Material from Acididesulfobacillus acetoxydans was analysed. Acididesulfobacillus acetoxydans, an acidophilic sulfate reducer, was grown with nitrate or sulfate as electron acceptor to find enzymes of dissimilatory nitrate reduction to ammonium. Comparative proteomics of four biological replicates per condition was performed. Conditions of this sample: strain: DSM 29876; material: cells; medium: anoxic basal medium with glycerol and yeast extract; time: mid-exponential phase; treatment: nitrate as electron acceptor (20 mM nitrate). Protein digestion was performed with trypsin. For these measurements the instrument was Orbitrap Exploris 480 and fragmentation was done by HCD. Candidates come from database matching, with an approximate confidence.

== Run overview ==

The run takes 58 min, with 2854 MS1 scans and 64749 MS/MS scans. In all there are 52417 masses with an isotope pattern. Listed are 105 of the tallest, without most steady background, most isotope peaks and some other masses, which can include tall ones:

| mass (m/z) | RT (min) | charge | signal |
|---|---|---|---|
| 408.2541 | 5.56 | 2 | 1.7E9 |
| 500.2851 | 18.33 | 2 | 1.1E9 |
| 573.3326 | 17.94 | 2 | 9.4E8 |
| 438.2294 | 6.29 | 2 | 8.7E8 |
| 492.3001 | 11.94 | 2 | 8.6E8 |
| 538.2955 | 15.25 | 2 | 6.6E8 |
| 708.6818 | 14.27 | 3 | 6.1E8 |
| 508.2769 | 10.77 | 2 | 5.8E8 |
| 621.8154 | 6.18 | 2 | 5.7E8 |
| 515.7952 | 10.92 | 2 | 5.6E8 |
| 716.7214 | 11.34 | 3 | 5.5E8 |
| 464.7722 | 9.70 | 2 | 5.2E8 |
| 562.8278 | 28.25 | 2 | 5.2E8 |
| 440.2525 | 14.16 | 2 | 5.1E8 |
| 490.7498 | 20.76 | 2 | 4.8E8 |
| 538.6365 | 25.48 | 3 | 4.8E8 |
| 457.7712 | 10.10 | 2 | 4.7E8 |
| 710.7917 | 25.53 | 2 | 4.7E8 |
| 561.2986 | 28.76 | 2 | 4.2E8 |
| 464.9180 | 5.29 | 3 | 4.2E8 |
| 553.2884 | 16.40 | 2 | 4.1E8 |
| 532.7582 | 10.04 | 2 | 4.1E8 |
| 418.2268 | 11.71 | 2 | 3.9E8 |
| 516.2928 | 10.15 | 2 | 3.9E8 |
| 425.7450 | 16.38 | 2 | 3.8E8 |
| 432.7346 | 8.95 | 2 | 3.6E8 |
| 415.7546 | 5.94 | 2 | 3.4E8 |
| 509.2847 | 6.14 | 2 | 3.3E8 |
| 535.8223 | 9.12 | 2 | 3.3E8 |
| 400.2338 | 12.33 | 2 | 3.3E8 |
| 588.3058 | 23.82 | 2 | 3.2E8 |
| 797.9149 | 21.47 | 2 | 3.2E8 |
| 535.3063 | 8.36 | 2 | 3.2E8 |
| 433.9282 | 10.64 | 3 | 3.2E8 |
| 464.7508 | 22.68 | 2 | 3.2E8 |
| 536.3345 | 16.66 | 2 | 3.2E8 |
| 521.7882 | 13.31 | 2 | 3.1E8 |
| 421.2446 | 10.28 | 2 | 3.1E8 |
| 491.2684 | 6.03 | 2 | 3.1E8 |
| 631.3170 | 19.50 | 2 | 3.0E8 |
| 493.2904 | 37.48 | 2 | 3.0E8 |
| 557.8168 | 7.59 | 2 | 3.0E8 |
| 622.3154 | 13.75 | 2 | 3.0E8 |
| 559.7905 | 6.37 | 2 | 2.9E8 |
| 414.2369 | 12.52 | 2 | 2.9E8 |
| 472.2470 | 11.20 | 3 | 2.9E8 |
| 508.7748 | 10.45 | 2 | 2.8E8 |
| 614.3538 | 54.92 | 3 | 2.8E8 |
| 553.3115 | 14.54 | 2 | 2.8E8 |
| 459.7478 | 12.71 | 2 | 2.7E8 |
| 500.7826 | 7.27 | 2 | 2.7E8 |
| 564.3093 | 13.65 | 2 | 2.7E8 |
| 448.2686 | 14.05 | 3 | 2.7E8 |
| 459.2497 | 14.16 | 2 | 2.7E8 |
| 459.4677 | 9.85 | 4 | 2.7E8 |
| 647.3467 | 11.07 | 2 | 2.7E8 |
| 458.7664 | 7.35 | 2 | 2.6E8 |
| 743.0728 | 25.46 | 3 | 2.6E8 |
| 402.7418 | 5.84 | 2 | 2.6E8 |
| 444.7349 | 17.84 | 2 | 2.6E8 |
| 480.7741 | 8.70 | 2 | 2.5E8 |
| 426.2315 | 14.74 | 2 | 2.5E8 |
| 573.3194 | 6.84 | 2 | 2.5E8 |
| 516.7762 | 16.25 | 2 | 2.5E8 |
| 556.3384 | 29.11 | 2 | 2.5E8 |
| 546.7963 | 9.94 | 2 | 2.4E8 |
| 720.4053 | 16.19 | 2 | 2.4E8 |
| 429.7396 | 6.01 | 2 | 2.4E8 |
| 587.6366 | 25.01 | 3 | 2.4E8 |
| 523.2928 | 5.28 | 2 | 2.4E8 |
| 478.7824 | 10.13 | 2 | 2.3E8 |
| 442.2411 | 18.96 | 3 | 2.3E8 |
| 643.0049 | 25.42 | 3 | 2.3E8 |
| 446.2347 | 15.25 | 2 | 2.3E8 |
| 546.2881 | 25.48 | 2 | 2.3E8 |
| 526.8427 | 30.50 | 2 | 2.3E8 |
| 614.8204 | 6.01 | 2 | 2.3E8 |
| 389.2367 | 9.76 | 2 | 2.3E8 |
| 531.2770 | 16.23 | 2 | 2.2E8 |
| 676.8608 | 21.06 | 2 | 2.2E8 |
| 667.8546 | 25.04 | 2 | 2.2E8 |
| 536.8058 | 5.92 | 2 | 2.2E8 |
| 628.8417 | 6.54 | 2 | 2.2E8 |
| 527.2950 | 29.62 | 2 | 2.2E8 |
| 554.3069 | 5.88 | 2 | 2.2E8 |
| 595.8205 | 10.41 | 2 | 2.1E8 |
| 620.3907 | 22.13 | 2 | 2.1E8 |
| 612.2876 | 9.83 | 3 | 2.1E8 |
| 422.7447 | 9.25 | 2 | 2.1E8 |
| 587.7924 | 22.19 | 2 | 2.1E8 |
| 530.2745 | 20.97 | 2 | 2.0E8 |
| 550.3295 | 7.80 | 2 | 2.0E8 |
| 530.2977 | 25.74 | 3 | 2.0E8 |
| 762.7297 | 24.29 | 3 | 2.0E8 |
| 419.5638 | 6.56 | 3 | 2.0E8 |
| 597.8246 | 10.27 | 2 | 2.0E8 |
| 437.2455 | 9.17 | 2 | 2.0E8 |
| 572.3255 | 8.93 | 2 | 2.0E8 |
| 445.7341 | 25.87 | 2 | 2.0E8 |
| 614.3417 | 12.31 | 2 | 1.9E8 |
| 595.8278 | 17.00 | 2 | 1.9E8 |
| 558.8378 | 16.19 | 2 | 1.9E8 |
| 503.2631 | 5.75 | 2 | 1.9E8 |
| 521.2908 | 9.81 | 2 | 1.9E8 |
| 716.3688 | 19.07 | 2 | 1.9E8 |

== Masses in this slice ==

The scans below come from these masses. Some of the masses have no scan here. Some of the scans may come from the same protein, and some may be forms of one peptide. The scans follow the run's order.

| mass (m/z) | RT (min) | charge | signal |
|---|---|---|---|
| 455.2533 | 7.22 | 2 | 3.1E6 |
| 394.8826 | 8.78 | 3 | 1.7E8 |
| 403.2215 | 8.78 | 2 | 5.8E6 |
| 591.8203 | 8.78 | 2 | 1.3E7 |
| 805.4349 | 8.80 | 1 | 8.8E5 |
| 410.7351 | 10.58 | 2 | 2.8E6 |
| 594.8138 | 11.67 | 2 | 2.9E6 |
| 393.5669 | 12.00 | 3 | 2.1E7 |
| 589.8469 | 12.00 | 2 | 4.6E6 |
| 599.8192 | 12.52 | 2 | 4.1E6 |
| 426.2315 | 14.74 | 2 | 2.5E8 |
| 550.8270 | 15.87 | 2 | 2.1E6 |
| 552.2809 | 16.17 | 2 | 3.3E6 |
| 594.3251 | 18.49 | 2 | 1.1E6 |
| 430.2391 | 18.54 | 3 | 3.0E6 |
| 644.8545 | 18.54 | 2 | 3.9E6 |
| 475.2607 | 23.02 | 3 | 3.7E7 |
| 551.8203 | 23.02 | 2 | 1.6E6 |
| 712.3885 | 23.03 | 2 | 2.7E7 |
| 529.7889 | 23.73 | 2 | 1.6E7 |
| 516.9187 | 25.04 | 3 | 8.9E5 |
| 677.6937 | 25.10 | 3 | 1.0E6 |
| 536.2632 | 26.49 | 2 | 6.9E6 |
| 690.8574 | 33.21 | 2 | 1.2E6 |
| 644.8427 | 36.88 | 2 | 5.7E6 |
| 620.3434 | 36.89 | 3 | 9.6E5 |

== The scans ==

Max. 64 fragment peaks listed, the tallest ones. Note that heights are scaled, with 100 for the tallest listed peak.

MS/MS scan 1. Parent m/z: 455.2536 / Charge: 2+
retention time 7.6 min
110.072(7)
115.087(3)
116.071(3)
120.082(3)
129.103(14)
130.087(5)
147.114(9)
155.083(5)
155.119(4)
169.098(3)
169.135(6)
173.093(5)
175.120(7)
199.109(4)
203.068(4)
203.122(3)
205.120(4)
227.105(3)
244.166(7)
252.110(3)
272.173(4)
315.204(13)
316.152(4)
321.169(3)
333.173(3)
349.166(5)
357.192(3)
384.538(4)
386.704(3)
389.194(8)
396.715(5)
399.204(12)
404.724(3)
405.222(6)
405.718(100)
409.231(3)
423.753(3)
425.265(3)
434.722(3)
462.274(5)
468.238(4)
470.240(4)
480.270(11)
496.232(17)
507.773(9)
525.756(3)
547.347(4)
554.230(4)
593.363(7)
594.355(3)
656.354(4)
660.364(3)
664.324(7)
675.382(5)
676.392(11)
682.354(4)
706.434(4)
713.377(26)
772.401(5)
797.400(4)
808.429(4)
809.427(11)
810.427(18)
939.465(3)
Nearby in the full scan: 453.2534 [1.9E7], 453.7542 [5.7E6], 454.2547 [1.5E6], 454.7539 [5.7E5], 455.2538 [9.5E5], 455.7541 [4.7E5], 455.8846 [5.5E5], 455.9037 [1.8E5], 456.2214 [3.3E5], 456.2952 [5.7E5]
Sequence: VPGGHFPAK - 99%
Source protein: Sulfite reductase (NADPH) (DEACI_4027, A0A8S0WRB9)
Ion assignments: 405.718 (y8++); 713.377 (y7+); 810.427 (y8+); 496.232 (PGGHF internal); 129.103 (y1-H2O+); 315.204 (y3+); 147.114 (y1+); 110.072 (immonium H); 169.135 (a2+); 155.083 (PG internal); 349.166 (PGGH internal); 462.274 (y4+); 130.087 (y1-NH3+); 656.354 (y6+); 120.082 (immonium F); 169.098 (PA internal); 252.110 (GGH internal); 357.192 (y7++)

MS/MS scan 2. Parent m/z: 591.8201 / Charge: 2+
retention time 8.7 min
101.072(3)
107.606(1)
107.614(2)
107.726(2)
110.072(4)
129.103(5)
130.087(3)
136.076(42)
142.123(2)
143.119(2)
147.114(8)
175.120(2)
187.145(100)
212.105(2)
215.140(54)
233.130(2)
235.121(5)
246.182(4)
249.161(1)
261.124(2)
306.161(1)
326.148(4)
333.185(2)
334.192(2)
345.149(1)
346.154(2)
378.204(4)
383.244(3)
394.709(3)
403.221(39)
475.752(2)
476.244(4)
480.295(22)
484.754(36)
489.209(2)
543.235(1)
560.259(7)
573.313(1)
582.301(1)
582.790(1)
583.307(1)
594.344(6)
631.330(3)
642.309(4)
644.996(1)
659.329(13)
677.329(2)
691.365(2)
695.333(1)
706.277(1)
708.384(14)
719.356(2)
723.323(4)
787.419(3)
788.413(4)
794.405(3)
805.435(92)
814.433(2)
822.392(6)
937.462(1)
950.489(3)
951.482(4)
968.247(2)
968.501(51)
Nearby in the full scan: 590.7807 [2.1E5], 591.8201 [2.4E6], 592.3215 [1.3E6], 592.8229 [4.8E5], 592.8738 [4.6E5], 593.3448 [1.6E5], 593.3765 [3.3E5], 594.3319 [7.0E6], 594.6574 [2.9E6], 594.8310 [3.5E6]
Sequence: TIYPNNPHVK - 99%
Source protein: Sulfite reductase (NADPH) (DEACI_4027, A0A8S0WRB9)
Ion assignments: 187.145 (a2+); 805.435 (y7+); 215.140 (b2+); 968.501 (y8+); 136.076 (immonium Y); 403.221 (y7++); 484.754 (y8++); 480.295 (y4+); 708.384 (y6+); 659.329 (PNNPHV internal); 147.114 (y1+); 560.259 (PNNPH internal); 594.344 (y5+); 129.103 (y1-H2O+); 235.121 (PH internal); 951.482 (y8-NH3+); 476.244 (y8-NH3++); 110.072 (immonium H); 788.413 (y7-NH3+); 326.148 (PNN internal); 246.182 (y2+); 378.204 (b3+); 394.709 (y7-NH3++); 130.087 (y1-NH3+); 383.244 (y3+); 334.192 (PHV internal); 233.130 (YP-CO internal); 489.209 (YPNN internal); 212.105 (PN internal); 261.124 (YP internal); 583.307 (p-NH3++); 937.462 (b8+)

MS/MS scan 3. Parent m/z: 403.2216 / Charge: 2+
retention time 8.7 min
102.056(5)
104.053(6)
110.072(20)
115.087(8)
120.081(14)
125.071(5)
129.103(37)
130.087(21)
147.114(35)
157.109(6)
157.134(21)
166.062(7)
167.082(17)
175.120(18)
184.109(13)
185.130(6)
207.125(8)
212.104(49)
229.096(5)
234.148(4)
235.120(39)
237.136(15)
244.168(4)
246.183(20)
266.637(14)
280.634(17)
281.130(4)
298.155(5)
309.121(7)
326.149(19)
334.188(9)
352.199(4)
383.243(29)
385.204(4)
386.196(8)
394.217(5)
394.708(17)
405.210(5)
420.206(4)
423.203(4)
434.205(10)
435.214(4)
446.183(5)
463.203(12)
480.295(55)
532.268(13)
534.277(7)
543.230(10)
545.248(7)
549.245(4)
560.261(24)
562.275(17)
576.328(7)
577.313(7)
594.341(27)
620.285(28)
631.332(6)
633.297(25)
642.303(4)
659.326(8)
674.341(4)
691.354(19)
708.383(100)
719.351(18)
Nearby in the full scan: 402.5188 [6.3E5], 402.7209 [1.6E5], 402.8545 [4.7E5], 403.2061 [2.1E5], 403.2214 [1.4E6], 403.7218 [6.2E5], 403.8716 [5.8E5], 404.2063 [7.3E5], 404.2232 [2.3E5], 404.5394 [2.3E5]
Against scan 2, this peptide measures about 377.20 Da lighter. The two peak together, so the shorter may have broken off the longer in the ion source. Recurring here: that scan's y1+, y2+, y3+, y4+, y5+ and y6+. Moved by the same mass: that scan's b8+ to 560.261 (b5+ here).
Sequence: PNNPHVK - 99%
Source protein: Sulfite reductase (NADPH) (DEACI_4027, A0A8S0WRB9)
Ion assignments: 708.383 (y6+); 480.295 (y4+); 212.104 (b2+); 235.120 (PH internal); 129.103 (y1-H2O+); 147.114 (y1+); 383.243 (y3+); 594.341 (y5+); 560.261 (b5+); 130.087 (y1-NH3+); 246.183 (y2+); 110.072 (immonium H); 691.354 (y6-NH3+); 326.149 (b3+); 280.634 (b5++); 394.708 (p-NH3++); 237.136 (HV internal); 184.109 (a2+); 532.268 (a5+); 543.230 (b5-NH3+); 334.188 (PHV internal); 659.326 (b6+); 207.125 (PH-CO internal); 577.313 (y5-NH3+); 309.121 (b3-NH3+); 631.332 (a6+); 298.155 (a3+); 394.217 (p-H2O++); 229.096 (NN internal); 423.203 (b4+); 642.303 (b6-NH3+)

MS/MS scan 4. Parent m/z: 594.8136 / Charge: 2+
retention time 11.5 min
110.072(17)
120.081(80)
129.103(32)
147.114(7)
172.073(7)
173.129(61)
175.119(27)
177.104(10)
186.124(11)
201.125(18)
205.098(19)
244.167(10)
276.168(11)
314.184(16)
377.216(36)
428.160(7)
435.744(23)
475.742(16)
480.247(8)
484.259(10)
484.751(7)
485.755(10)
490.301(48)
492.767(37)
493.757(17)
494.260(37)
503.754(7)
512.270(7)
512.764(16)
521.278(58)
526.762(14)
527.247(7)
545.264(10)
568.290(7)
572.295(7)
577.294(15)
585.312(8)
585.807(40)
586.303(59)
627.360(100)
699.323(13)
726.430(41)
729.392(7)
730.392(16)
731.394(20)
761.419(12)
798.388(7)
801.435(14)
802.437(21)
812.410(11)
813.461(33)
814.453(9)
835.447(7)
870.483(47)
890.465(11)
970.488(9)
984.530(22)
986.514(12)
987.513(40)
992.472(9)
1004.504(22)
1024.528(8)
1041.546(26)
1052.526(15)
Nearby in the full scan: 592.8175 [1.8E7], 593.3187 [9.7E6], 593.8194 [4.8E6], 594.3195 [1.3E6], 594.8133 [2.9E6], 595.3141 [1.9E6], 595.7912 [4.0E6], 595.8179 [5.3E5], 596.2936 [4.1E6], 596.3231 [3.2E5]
Sequence: FGNGSVHLTTR - 99%
Source protein: Sulfite reductase (NADPH) (DEACI_4027, A0A8S0WRB9)
Ion assignments: 627.360 (y5+); 120.081 (immonium F); 586.303 (p-NH3++); 521.278 (y10++); 490.301 (y4+); 870.483 (y8+); 726.430 (y6+); 585.807 (p-H2O++); 492.767 (y9++); 377.216 (y3+); 813.461 (y7+); 175.119 (y1+); 1041.546 (y10+); 435.744 (y8++); 984.530 (y9+); 205.098 (b2+); 110.072 (immonium H); 314.184 (y5++); 512.764 (y10-NH3++); 699.323 (b7+); 812.410 (b8+); 276.168 (y2+); 177.104 (a2+); 1024.528 (y10-NH3+); 172.073 (GN internal); 512.270 (y10-H2O++)

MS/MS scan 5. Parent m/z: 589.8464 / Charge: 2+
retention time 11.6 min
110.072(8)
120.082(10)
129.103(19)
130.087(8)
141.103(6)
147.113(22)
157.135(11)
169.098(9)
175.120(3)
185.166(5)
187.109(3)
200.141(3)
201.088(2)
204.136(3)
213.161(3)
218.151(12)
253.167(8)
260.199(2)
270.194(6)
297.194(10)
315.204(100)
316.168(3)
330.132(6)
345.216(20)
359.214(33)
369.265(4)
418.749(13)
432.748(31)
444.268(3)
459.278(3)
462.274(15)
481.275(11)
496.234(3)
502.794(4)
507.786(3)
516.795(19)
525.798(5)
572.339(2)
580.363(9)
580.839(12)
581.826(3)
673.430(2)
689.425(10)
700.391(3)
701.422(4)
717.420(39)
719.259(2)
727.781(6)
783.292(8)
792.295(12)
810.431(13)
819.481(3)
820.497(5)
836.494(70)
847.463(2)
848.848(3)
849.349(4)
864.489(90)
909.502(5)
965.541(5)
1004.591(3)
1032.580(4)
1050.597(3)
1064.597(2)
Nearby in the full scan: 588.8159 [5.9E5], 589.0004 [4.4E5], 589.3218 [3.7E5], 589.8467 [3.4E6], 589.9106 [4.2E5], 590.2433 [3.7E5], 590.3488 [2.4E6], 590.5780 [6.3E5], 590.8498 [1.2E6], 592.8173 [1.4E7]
Relative to scan 1, this peptide measures about 269.19 Da heavier. The peaks in common include scan 1's y1+, y3+, y4+ and y8+.
Sequence: IRVPGGHFPAK - 99%
Source protein: Sulfite reductase (NADPH) (DEACI_4027, A0A8S0WRB9)
Ion assignments: 315.204 (y3+); 864.489 (b8+); 836.494 (a8+); 717.420 (b7+); 359.214 (b7++); 432.748 (b8++); 147.113 (y1+); 129.103 (y1-H2O+); 516.795 (b10++); 462.274 (y4+); 810.431 (y8+); 218.151 (y2+); 580.839 (p-H2O++); 481.275 (b9++); 689.425 (a7+); 120.082 (immonium F); 297.194 (y3-H2O+); 580.363 (b6+); 169.098 (PA internal); 253.167 (b2-NH3+); 130.087 (y1-NH3+); 110.072 (immonium H); 270.194 (b2+); 141.103 (PA-CO internal); 909.502 (y9+); 1032.580 (b10+); 369.265 (b3+); 496.234 (PGGHF internal); 200.141 (y2-H2O+); 1004.591 (a10+); 507.786 (b10-H2O++); 700.391 (b7-NH3+); 316.168 (FPA internal); 847.463 (b8-NH3+)

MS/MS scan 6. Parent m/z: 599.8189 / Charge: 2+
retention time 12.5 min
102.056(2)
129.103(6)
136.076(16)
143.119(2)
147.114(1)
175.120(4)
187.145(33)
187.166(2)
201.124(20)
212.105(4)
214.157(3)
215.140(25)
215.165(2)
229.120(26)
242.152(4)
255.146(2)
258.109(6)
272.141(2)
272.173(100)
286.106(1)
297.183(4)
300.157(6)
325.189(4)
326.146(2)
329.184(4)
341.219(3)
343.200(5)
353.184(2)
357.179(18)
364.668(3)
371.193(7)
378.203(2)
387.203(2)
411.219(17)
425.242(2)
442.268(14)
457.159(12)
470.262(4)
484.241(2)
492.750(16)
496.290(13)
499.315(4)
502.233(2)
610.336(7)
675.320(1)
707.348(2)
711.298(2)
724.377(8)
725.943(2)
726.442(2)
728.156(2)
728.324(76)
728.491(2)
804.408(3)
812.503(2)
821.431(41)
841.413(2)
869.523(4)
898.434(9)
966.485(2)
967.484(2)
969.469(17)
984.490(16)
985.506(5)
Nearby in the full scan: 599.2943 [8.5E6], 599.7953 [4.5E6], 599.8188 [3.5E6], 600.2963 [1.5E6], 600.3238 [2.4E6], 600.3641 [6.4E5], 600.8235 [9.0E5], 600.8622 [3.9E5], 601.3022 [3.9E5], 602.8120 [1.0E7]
Compared with scan 2, this peptide measures about 16.00 Da heavier. Shared peaks include that scan's b2+, b3+ and y1+. Moved by the same mass, divided by the ion's charge: that scan's y4+ to 496.290, y5+ to 610.336, y6+ to 724.377, y7+ to 821.431, y7++ to 411.219.
Sequence: TIYPNNPH[Oxidation]VK - 60% / TIYPNNP[Oxidation]HVK - 10%
Source protein: Sulfite reductase (NADPH) (DEACI_4027, A0A8S0WRB9), if the peptide is right
Ion assignments (first sequence): 821.431 (y7+); 187.145 (a2+); 215.140 (b2+); 411.219 (y7++); 492.750 (y8++); 136.076 (immonium Y); 984.490 (y8+); 496.290 (y4+); 724.377 (y6+); 610.336 (y5+); 129.103 (y1-H2O+); 804.408 (y7-NH3+); 484.241 (y8-NH3++); 707.348 (y6-NH3+); 378.203 (b3+); 326.146 (PNN internal); 675.320 (PNNPH[Oxidation]V internal); 147.114 (y1+)

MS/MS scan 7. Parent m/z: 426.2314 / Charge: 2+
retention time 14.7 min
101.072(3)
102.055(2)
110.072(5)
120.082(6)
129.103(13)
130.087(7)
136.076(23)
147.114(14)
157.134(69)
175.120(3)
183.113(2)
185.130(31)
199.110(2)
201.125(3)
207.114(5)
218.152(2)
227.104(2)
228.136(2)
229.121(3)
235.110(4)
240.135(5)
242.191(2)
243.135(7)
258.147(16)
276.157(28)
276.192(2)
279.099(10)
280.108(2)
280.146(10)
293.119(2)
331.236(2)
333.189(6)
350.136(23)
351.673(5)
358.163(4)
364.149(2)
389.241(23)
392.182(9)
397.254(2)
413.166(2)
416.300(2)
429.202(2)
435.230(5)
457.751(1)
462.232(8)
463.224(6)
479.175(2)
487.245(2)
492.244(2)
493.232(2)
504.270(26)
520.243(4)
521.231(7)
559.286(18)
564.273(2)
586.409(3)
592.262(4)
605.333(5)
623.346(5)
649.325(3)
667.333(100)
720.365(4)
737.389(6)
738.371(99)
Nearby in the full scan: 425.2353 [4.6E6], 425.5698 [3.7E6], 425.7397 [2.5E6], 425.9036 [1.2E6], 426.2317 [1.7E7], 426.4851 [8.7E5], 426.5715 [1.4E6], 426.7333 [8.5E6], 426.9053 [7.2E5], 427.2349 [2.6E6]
Sequence: LAYDIEK - 99%
Source protein: Sulfite reductase (NADPH) (DEACI_4027, A0A8S0WRB9)
Ion assignments: 667.333 (y5+); 738.371 (y6+); 157.134 (a2+); 185.130 (b2+); 276.157 (y2+); 504.270 (y4+); 350.136 (AYD internal); 389.241 (y3+); 136.076 (immonium Y); 258.147 (y2-H2O+); 147.114 (y1+); 129.103 (y1-H2O+); 279.099 (YD internal); 392.182 (YDI internal); 130.087 (y1-NH3+); 243.135 (IE internal); 521.231 (YDIE internal); 463.224 (b4+); 435.230 (a4+); 207.114 (AY-CO internal); 720.365 (y6-H2O+); 235.110 (AY internal); 358.163 (DIE internal); 201.125 (DI-CO internal); 649.325 (y5-H2O+); 229.121 (DI internal); 102.055 (immonium E); 487.245 (y4-NH3+)
Likely interfering peptide: LNYELAK (2+, m/z 425.74): 218.152 (y2+); 228.136 (b2+); 331.236 (y3+); 520.243 (b4+); 623.346 (y5+); 737.389 (y6+)

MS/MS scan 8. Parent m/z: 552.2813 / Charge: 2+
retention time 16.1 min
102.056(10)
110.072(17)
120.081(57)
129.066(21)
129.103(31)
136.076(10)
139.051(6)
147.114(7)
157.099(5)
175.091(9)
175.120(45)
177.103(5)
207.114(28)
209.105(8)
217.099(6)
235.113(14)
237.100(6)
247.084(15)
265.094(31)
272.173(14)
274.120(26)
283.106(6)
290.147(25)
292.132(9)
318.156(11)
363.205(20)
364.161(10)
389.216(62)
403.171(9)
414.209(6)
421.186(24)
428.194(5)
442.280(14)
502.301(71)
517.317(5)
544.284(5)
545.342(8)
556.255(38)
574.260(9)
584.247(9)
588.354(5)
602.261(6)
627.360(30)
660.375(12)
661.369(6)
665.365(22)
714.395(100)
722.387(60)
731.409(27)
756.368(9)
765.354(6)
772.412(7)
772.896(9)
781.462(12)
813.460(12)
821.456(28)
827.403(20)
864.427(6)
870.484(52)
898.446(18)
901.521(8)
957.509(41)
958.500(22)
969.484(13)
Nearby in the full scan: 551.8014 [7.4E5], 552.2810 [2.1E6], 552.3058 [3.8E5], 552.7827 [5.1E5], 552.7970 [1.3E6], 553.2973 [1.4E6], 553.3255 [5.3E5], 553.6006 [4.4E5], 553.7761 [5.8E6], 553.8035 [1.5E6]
Sequence: EH[Oxidation]VGYIVDR - 75%
Source protein: Sulfite reductase (NADPH) (DEACI_4027, A0A8S0WRB9), if the peptide is right
Ion assignments: 502.301 (y4+); 389.216 (y3+); 722.387 (y6+); 175.120 (y1+); 265.094 (b2-H2O+); 821.456 (y7+); 290.147 (y2+); 421.186 (b4-H2O+); 665.365 (y5+); 110.072 (immonium H); 102.056 (a1+); 136.076 (immonium Y); 364.161 (b3-H2O+); 584.247 (b5-H2O+); 283.106 (b2+); 602.261 (b5+)

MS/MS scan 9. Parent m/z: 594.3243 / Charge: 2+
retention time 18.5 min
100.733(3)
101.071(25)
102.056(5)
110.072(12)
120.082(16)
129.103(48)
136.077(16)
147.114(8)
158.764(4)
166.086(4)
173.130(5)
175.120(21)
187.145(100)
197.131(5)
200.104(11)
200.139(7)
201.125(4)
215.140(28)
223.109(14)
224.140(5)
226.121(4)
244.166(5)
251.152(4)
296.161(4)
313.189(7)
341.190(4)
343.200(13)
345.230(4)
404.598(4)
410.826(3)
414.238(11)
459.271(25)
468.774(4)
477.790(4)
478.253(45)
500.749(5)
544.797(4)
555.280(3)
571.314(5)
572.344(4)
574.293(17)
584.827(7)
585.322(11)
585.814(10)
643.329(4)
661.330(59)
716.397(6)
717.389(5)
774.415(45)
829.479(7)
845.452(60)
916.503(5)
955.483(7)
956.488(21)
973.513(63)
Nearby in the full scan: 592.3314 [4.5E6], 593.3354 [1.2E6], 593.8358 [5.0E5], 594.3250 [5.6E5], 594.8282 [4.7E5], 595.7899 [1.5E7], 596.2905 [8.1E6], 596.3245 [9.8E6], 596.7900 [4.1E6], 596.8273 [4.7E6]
Sequence: TIQALSDNGLR - 99%
Source protein: Cobalamin (Vitamin B12)-binding domain protein (DEACI_0101, A0A8S0W1L1)
Ion assignments: 187.145 (a2+); 973.513 (y9+); 845.452 (y8+); 661.330 (y6+); 478.253 (y9-H2O++); 774.415 (y7+); 215.140 (b2+); 101.071 (immonium Q); 459.271 (y4+); 956.488 (y9-NH3+); 175.120 (y1+); 574.293 (y5+); 343.200 (b3+); 200.104 (QA internal); 414.238 (b4+); 585.322 (p-H2O++); 585.814 (p-NH3++); 313.189 (IQA internal); 197.131 (b2-H2O+); 173.130 (LS-CO internal); 201.125 (LS internal); 345.230 (y3+)

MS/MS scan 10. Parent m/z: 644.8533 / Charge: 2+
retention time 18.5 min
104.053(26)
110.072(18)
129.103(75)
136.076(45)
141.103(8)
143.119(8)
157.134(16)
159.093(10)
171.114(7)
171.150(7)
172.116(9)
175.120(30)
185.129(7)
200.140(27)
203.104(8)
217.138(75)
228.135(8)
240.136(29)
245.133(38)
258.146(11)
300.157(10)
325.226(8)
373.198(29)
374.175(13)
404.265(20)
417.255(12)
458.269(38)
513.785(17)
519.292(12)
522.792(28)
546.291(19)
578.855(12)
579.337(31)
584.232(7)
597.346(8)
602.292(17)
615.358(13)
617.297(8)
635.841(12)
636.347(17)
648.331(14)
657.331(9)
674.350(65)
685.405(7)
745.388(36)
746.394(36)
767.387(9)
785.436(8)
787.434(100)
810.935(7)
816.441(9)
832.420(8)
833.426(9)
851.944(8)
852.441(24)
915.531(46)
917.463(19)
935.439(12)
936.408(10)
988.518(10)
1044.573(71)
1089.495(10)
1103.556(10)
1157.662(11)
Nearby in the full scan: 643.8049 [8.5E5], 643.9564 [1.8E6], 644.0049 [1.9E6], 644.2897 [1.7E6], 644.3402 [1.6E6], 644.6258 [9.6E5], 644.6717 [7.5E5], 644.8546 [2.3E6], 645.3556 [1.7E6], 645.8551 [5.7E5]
Sequence: MLEKLQEIER - 99%
Source protein: Peptide chain release factor 1 (prfA, A0A8S0XAE8)
Ion assignments: 787.434 (y6+); 217.138 (a2+); 1044.573 (y8+); 674.350 (y5+); 915.531 (y7+); 458.269 (y7++); 245.133 (b2+); 579.337 (y9++); 175.120 (y1+); 240.136 (EK-H2O internal); 522.792 (y8++); 104.053 (immonium M); 546.291 (y4+); 513.785 (y8-H2O++); 374.175 (b3+); 615.358 (b5+); 258.146 (EK internal); 1157.662 (y9+); 597.346 (b5-H2O+)
Likely interfering peptide: MEWHYTSYSPEDTRK (3+, m/z 643.96): 404.265 (y3+); 519.292 (y4+); 584.232 (b4+); 648.331 (y5+); 745.388 (y6+); 832.420 (y7+)

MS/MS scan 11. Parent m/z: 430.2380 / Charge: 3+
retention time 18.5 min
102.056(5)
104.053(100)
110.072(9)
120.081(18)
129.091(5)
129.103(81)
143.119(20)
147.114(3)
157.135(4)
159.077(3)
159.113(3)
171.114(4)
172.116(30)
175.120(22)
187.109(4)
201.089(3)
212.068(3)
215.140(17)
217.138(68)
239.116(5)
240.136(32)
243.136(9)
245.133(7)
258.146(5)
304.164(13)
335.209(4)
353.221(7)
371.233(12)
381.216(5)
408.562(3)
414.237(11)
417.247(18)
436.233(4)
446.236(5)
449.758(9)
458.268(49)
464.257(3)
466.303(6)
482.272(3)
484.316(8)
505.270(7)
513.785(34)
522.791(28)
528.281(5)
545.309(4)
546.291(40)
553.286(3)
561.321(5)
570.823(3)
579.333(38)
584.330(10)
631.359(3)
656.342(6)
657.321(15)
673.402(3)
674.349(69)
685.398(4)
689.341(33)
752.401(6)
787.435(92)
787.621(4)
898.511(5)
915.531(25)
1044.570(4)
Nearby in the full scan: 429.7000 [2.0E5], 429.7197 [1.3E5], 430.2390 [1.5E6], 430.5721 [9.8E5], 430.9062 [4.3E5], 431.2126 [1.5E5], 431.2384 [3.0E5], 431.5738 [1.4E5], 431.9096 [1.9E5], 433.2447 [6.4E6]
Same neutral mass as scan 10, at another charge and at about the same time. Shared peaks include that scan's y4+, y5+, y6+, y7+, y7++, y8+, y8++ and y9++.
Sequence: MLEKLQEIER - 99%
Source protein: Peptide chain release factor 1 (prfA, A0A8S0XAE8)
Ion assignments: 104.053 (immonium M); 787.435 (y6+); 674.349 (y5+); 217.138 (a2+); 458.268 (y7++); 546.291 (y4+); 579.333 (y9++); 513.785 (y8-H2O++); 240.136 (EK-H2O internal); 522.791 (y8++); 915.531 (y7+); 175.120 (y1+); 417.247 (y3+); 215.140 (LE-CO internal); 657.321 (y5-NH3+); 304.164 (y2+); 371.233 (LEK internal); 449.758 (y7-NH3++); 243.136 (LE internal); 484.316 (LEKL internal); 353.221 (LEK-H2O internal); 245.133 (b2+); 656.342 (y5-H2O+); 258.146 (EK internal); 528.281 (y4-H2O+); 102.056 (immonium E); 898.511 (y7-NH3+); 1044.570 (y8+); 570.823 (y9-NH3++)

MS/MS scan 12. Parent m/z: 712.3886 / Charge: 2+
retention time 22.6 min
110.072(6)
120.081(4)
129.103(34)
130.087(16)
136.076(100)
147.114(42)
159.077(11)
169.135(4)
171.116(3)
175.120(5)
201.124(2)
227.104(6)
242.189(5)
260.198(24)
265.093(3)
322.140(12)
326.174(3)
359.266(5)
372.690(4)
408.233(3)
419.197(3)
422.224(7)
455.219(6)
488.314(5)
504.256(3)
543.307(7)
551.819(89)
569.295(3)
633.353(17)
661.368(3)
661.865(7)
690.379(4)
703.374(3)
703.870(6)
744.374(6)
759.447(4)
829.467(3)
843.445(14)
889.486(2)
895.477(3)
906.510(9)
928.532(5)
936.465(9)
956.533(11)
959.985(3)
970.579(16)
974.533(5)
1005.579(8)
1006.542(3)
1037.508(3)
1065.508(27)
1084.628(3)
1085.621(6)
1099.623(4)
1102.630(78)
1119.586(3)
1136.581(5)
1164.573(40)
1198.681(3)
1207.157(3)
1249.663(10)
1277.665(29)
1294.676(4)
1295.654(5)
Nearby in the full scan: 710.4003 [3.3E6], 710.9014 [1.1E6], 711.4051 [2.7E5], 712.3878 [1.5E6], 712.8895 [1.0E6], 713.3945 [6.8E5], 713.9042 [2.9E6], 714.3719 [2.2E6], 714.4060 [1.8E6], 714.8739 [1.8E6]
Sequence: TGYPVFRDEVLK - 99%
Source protein: Sulfite reductase (NADPH) (DEACI_4027, A0A8S0WRB9)
Ion assignments: 136.076 (immonium Y); 551.819 (y9++); 1102.630 (y9+); 147.114 (y1+); 1164.573 (b10+); 129.103 (y1-H2O+); 1277.665 (b11+); 1065.508 (b9+); 260.198 (y2+); 633.353 (y10++); 130.087 (y1-NH3+); 322.140 (b3+); 159.077 (b2+); 1249.663 (a11+); 936.465 (b8+); 906.510 (y7+); 1005.579 (y8+); 661.865 (y11++); 543.307 (y9-NH3++); 744.374 (PVFRDE internal); 703.870 (p-NH3++); 488.314 (y4+); 359.266 (y3+); 242.189 (y2-H2O+); 1136.581 (a10+); 120.081 (immonium F); 759.447 (y6+); 1037.508 (a9+); 1084.628 (y9-H2O+); 419.197 (b4+); 703.374 (p-H2O++); 889.486 (y7-NH3+)

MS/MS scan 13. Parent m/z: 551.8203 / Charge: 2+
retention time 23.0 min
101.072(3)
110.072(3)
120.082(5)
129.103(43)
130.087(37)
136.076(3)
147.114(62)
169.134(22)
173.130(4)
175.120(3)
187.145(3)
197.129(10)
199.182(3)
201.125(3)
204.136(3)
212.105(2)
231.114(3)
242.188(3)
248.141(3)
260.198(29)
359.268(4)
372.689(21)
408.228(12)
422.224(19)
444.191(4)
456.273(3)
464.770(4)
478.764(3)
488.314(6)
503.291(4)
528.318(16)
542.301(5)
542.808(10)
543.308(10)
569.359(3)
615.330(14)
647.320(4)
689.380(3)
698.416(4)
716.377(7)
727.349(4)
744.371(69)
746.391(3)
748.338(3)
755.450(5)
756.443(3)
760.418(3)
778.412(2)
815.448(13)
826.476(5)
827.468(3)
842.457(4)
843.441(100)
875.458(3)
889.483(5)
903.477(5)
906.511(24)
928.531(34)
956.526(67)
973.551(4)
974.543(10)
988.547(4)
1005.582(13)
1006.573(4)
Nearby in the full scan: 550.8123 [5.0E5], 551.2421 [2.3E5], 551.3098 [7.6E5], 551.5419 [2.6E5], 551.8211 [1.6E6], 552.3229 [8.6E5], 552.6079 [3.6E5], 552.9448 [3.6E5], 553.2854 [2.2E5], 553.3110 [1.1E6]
Relative to scan 12, this peptide measures about 321.14 Da lighter. The peaks in common include that scan's y1+, y2+, y3+, y4+, y7+ and y8+. Shifted by that mass: scan 12's b8+ to 615.330 (b5+ here), b9+ to 744.371 (b6+ here), b10+ to 843.441 (b7+ here), b11+ to 956.526 (b8+ here).
Sequence: PVFRDEVLK - 99%
Source protein: Sulfite reductase (NADPH) (DEACI_4027, A0A8S0WRB9)
Ion assignments: 843.441 (b7+); 744.371 (b6+); 956.526 (b8+); 147.114 (y1+); 129.103 (y1-H2O+); 130.087 (y1-NH3+); 928.531 (a8+); 260.198 (y2+); 906.511 (y7+); 169.134 (a2+); 372.689 (b6++); 422.224 (b7++); 615.330 (b5+); 815.448 (a7+); 1005.582 (y8+); 197.129 (b2+); 543.308 (p-NH3++); 716.377 (a6+); 488.314 (y4+); 889.483 (y7-NH3+); 120.082 (immonium F); 359.268 (y3+); 988.547 (y8-NH3+); 727.349 (b6-NH3+); 503.291 (y8++); 242.188 (y2-H2O+); 478.764 (b8++)

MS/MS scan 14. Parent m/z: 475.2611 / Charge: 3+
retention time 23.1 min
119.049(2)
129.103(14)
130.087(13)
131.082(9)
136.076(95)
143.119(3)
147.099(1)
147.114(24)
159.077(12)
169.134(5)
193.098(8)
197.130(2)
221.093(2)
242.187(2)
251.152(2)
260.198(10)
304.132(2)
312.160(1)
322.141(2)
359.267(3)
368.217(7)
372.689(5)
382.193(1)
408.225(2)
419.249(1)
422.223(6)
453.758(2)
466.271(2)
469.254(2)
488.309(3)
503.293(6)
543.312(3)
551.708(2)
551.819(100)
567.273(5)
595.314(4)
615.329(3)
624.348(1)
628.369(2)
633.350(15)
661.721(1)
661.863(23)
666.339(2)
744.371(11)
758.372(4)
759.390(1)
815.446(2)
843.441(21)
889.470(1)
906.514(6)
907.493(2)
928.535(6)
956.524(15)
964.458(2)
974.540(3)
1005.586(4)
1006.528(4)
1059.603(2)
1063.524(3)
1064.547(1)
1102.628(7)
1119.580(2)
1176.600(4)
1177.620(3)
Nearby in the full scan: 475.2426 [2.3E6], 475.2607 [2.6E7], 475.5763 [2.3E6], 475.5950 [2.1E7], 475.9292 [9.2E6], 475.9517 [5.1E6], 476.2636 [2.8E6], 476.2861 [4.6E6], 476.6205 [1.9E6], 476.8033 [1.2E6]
The same neutral mass as scan 12, in a different charge state and at about the same time. Shared peaks include scan 12's y3+, y4+, y7+, y8+, y9+, y9++, y10++ and y11++.
Sequence: TGYPVFRDEVLK - 99%
Source protein: Sulfite reductase (NADPH) (DEACI_4027, A0A8S0WRB9)
Ion assignments: 551.819 (y9++); 136.076 (immonium Y); 147.114 (y1+); 661.863 (y11++); 633.350 (y10++); 129.103 (y1-H2O+); 130.087 (y1-NH3+); 159.077 (b2+); 744.371 (PVFRDE internal); 260.198 (y2+); 131.082 (a2+); 193.098 (GY-CO internal); 368.217 (y9+++); 1102.628 (y9+); 906.514 (y7+); 503.293 (y8++); 169.134 (PV-CO internal); 1005.586 (y8+); 615.329 (PVFRD internal); 359.267 (y3+); 488.309 (y4+); 543.312 (y9-NH3++); 322.141 (b3+); 453.758 (y7++); 304.132 (b3-H2O+); 197.130 (PV internal); 221.093 (GY internal); 469.254 (p-H2O+++); 242.187 (y2-H2O+); 624.348 (y10-H2O++)
Likely interfering peptide: LHMGQVYETFAK (3+, m/z 475.24): 251.152 (b2+); 382.193 (b3+); 466.271 (y4+); 567.273 (b5+); 595.314 (y5+); 666.339 (b6+); 758.372 (y6+)

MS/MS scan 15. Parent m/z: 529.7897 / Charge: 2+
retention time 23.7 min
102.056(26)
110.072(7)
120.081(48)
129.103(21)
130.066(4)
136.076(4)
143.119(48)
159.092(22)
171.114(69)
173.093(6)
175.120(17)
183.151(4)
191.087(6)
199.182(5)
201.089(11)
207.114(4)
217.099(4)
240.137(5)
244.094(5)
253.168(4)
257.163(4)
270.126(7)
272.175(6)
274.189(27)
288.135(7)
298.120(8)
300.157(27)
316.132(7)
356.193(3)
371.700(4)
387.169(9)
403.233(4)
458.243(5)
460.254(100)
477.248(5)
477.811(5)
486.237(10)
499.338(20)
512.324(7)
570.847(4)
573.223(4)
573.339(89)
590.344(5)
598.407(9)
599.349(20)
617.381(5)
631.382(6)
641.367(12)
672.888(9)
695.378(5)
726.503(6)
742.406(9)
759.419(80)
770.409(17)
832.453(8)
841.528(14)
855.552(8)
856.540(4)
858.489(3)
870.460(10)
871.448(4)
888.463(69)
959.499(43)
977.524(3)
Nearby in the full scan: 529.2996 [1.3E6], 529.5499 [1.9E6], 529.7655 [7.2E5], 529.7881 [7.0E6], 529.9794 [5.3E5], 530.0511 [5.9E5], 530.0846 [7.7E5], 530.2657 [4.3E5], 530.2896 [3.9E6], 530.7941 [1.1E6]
Sequence: VAEWIGEVR - 99%
Source protein: 4-hydroxy-tetrahydrodipicolinate reductase (dapB, A0A8S0Y3X2)
Ion assignments: 460.254 (y4+); 573.339 (y5+); 759.419 (y6+); 171.114 (b2+); 888.463 (y7+); 143.119 (a2+); 959.499 (y8+); 300.157 (b3+); 274.189 (y2+); 102.056 (immonium E); 159.092 (immonium W); 175.120 (y1+); 201.089 (AE internal); 486.237 (b4+); 387.169 (AEW internal); 298.120 (EW-H2O internal); 316.132 (EW internal); 288.135 (EW-CO internal); 173.093 (AE-CO internal); 458.243 (a4+); 257.163 (y2-NH3+); 403.233 (y3+); 371.700 (y6-NH3++)
Likely interfering peptide: LRLEEEFGGEVEKVPVKR (4+, m/z 529.30): 499.338 (y4+); 512.324 (b4+); 598.407 (y5+); 641.367 (b5+); 726.503 (y6+); 770.409 (b6+)

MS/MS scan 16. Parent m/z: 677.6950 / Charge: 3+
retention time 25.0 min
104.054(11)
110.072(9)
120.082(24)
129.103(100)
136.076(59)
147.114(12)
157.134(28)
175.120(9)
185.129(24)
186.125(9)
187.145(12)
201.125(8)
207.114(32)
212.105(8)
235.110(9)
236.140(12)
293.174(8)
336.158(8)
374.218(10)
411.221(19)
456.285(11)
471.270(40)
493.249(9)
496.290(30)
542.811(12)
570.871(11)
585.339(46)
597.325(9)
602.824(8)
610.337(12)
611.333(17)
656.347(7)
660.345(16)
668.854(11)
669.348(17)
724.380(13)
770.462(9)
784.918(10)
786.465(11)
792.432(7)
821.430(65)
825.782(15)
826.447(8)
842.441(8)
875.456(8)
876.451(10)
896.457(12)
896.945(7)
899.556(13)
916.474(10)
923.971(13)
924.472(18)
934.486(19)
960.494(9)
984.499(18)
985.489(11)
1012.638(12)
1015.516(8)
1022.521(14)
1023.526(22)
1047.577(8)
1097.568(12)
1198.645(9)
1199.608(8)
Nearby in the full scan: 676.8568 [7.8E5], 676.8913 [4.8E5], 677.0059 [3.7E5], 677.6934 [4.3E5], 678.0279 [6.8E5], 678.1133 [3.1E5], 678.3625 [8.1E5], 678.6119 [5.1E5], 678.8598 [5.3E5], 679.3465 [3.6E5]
Sequence: LAYDIEKTIYPNNPH[Oxidation]VK - 65% / LAYDIEKTIYPNNP[Oxidation]HVK - 10%
Source protein: Sulfite reductase (NADPH) (DEACI_4027, A0A8S0WRB9), if the peptide is right
Ion assignments (first sequence): 129.103 (y1-H2O+); 821.430 (y7+); 136.076 (immonium Y); 496.290 (y4+); 157.134 (a2+); 185.129 (b2+); 411.221 (y7++); 934.486 (b8+); 924.472 (y15++ isotope); 984.499 (y8+); 923.971 (y15++); 724.380 (y6+); 1097.568 (y9+); 610.337 (y5+); 147.114 (y1+); 784.918 (y13++); 916.474 (b8-H2O+); 1198.645 (y10+); 110.072 (immonium H); 1047.577 (b9+); 842.441 (y14++)

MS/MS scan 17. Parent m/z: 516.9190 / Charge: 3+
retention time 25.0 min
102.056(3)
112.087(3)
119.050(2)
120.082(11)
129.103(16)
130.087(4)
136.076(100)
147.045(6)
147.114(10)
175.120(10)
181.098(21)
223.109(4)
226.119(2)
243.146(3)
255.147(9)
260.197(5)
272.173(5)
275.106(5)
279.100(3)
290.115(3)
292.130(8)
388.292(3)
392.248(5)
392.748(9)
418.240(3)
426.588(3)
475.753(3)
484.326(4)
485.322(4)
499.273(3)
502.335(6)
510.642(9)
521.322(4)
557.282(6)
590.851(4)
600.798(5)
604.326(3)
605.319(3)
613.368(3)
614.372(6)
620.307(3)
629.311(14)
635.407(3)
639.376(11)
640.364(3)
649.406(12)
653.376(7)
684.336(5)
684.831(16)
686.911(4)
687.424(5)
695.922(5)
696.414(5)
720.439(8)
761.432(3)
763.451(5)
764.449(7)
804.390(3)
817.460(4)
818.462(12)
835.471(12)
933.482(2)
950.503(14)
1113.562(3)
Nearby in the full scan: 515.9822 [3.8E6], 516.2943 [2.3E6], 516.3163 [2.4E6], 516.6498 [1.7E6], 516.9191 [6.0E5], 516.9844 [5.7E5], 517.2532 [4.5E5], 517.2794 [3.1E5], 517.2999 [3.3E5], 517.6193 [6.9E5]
Sequence: unknown

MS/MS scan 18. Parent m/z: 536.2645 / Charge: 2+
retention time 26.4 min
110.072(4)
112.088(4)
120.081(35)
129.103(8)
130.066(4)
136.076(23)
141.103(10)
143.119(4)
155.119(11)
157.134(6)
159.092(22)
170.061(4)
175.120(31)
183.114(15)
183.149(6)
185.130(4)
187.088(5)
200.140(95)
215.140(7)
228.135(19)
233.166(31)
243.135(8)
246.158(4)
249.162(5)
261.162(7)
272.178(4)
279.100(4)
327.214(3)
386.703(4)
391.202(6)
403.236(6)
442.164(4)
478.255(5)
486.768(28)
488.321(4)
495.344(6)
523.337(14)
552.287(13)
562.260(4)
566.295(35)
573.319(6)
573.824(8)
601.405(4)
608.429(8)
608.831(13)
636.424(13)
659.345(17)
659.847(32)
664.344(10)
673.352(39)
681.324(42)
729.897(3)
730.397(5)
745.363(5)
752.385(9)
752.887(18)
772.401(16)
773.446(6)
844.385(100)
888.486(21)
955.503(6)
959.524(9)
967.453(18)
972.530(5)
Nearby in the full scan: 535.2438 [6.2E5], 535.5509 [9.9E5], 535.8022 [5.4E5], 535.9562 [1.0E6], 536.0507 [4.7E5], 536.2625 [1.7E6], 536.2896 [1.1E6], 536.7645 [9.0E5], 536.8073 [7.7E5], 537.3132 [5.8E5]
Sequence: NLYDYIDR - 99%
Source protein: Sulfite reductase (NADPH) (DEACI_4027, A0A8S0WRB9)
Ion assignments: 844.385 (y6+); 200.140 (a2+); 681.324 (y5+); 566.295 (y4+); 175.120 (y1+); 136.076 (immonium Y); 228.135 (b2+); 391.202 (b3+); 403.236 (y3+); 442.164 (YDY internal); 112.088 (immonium R-NH3)

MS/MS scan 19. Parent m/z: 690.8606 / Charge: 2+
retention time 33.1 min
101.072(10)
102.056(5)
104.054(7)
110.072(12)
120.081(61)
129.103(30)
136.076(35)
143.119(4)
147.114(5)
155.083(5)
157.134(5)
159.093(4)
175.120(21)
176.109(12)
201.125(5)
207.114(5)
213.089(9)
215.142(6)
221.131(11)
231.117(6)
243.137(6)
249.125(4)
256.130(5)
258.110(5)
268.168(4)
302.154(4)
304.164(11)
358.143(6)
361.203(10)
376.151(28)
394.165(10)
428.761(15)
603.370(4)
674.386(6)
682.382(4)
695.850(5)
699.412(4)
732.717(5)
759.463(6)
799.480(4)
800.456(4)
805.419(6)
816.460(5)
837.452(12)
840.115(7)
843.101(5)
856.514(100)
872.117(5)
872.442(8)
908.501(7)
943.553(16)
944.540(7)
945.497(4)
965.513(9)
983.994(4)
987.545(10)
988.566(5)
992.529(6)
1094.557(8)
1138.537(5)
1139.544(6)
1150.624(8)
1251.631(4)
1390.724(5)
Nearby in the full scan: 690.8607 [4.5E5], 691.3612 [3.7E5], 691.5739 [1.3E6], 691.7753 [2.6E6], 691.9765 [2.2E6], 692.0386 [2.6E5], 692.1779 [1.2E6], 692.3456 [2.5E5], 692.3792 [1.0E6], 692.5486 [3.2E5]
Sequence: ETYMPGVMLAIR - 99%
Source protein: 4-hydroxy-tetrahydrodipicolinate reductase (dapB, A0A8S0Y3X2)
Ion assignments: 856.514 (y8+); 136.076 (immonium Y); 376.151 (b3-H2O+); 175.120 (y1+); 428.761 (y8++); 394.165 (b3+); 213.089 (b2-H2O+); 1150.624 (y10+); 104.054 (immonium M); 759.463 (y7+); 102.056 (a1+); 603.370 (y5+)
Likely interfering peptide: FTALGPLLEKNPLGAHGISFPAQEQYEELKR (5+, m/z 691.57): 249.125 (b2+); 674.386 (y5+); 837.452 (y6+); 965.513 (y7+); 1094.557 (y8+)

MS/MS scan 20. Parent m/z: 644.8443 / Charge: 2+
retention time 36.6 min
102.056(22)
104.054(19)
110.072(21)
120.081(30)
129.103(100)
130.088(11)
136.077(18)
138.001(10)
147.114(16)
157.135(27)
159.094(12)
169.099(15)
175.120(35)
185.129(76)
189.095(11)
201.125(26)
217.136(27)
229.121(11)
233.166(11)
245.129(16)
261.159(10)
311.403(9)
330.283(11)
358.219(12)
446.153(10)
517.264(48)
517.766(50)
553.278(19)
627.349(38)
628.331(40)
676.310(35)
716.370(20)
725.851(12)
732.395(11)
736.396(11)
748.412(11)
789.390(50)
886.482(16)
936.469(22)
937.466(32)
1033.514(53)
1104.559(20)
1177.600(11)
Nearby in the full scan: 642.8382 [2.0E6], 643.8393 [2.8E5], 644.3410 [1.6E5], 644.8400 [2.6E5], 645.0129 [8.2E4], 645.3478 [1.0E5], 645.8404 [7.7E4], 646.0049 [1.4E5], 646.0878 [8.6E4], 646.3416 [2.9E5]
Sequence: LAAPFLEWADR - 99%
Source protein: Sulfite reductase (NADPH) (DEACI_4027, A0A8S0WRB9)
Ion assignments: 185.129 (b2+); 1033.514 (y8+); 517.766 (y8++ isotope); 789.390 (y6+); 517.264 (y8++); 676.310 (y5+); 175.120 (y1+); 120.081 (immonium F); 157.135 (a2+); 102.056 (immonium E); 936.469 (y7+); 1104.559 (y9+); 159.094 (immonium W)

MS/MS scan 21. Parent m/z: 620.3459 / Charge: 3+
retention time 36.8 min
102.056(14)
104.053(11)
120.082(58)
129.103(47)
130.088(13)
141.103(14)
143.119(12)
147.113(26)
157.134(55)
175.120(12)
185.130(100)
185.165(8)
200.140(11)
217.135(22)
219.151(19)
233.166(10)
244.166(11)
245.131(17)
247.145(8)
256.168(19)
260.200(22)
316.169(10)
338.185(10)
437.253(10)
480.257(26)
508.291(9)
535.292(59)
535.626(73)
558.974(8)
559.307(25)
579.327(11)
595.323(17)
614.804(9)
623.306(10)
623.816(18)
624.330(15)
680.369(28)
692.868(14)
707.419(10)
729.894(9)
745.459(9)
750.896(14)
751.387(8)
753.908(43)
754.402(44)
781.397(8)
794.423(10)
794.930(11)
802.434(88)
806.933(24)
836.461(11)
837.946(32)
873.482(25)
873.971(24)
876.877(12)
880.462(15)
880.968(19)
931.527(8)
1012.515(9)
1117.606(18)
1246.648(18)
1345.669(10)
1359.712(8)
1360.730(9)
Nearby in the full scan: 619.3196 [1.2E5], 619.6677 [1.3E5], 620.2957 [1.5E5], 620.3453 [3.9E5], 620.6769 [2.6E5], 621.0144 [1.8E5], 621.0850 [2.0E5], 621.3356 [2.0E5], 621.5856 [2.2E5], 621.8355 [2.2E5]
Against scan 20, the neutral mass is about 570.34 Da heavier. The peaks in common include that scan's b2+. Moved by the same mass, divided by the ion's charge: scan 20's y1+ to 745.459 (y6+ here), y5+ to 1246.648 (y10+ here), y8++ to 802.434 (y13++ here).
Sequence: LAAPFLEWADRETVLK - 99%
Source protein: Sulfite reductase (NADPH) (DEACI_4027, A0A8S0WRB9)
Ion assignments: 185.130 (b2+); 802.434 (y13++); 535.626 (y13+++ isotope); 535.292 (y13+++); 120.082 (immonium F); 157.134 (a2+); 129.103 (y1-H2O+); 753.908 (y12++); 837.946 (y14++); 680.369 (y11++); 147.113 (y1+); 873.482 (y15++); 559.307 (y9++); 217.135 (PF-CO internal); 260.200 (y2+); 256.168 (b3+); 1246.648 (y10+); 1117.606 (y9+); 245.131 (PF internal); 102.056 (immonium E); 130.088 (y1-NH3+); 316.169 (APF internal); 745.459 (y6+); 931.527 (y8+)

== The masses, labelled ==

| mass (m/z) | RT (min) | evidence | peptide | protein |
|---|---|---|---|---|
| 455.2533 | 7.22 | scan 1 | VPGGHFPAK | Sulfite reductase (NADPH) (A0A8S0WRB9) |
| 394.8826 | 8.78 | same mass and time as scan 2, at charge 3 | TIYPNNPHVK | Sulfite reductase (NADPH) (A0A8S0WRB9) |
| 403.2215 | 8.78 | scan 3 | PNNPHVK | Sulfite reductase (NADPH) (A0A8S0WRB9) |
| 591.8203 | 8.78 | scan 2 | TIYPNNPHVK | Sulfite reductase (NADPH) (A0A8S0WRB9) |
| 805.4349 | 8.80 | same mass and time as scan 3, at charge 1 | PNNPHVK | Sulfite reductase (NADPH) (A0A8S0WRB9) |
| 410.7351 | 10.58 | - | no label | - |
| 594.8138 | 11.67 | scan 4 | FGNGSVHLTTR | Sulfite reductase (NADPH) (A0A8S0WRB9) |
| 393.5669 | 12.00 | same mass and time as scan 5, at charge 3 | IRVPGGHFPAK | Sulfite reductase (NADPH) (A0A8S0WRB9) |
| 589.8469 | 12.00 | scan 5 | IRVPGGHFPAK | Sulfite reductase (NADPH) (A0A8S0WRB9) |
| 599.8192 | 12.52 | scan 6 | TIYPNNPH[Oxidation]VK (uncertain) | Sulfite reductase (NADPH) (A0A8S0WRB9), if the peptide is right |
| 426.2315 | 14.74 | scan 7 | LAYDIEK | Sulfite reductase (NADPH) (A0A8S0WRB9) |
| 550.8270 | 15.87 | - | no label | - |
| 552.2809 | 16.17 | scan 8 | EH[Oxidation]VGYIVDR (uncertain) | Sulfite reductase (NADPH) (A0A8S0WRB9), if the peptide is right |
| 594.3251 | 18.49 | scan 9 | TIQALSDNGLR | Cobalamin (Vitamin B12)-binding domain protein (A0A8S0W1L1) |
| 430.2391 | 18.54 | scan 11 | MLEKLQEIER | prfA |
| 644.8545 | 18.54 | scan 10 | MLEKLQEIER | prfA |
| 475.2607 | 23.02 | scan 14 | TGYPVFRDEVLK | Sulfite reductase (NADPH) (A0A8S0WRB9) |
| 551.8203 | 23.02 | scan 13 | PVFRDEVLK | Sulfite reductase (NADPH) (A0A8S0WRB9) |
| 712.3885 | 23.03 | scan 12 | TGYPVFRDEVLK | Sulfite reductase (NADPH) (A0A8S0WRB9) |
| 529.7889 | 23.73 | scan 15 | VAEWIGEVR | dapB |
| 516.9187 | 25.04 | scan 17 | no label | - |
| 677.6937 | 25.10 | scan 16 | LAYDIEKTIYPNNPH[Oxidation]VK (uncertain) | Sulfite reductase (NADPH) (A0A8S0WRB9), if the peptide is right |
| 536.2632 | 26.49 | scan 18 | NLYDYIDR | Sulfite reductase (NADPH) (A0A8S0WRB9) |
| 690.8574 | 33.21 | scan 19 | ETYMPGVMLAIR | dapB |
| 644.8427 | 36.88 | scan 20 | LAAPFLEWADR | Sulfite reductase (NADPH) (A0A8S0WRB9) |
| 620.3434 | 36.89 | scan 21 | LAAPFLEWADRETVLK | Sulfite reductase (NADPH) (A0A8S0WRB9) |

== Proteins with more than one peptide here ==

- Scans 1, 2, 3, 4, 5, 7, 12, 13, 14, 18, 20 and 21: 11 peptides of Sulfite reductase (NADPH) (DEACI_4027, A0A8S0WRB9). These scans cover residues 26-36, 48-58, 127-143, 245-260, 264-271 and 289-300 of its 335 residues. Scans 6, 8 and 16 may belong here too.
- Scans 15 and 19: 2 peptides of 4-hydroxy-tetrahydrodipicolinate reductase (dapB, A0A8S0Y3X2). These scans cover residues 171-179 and 239-250 of its 267 residues.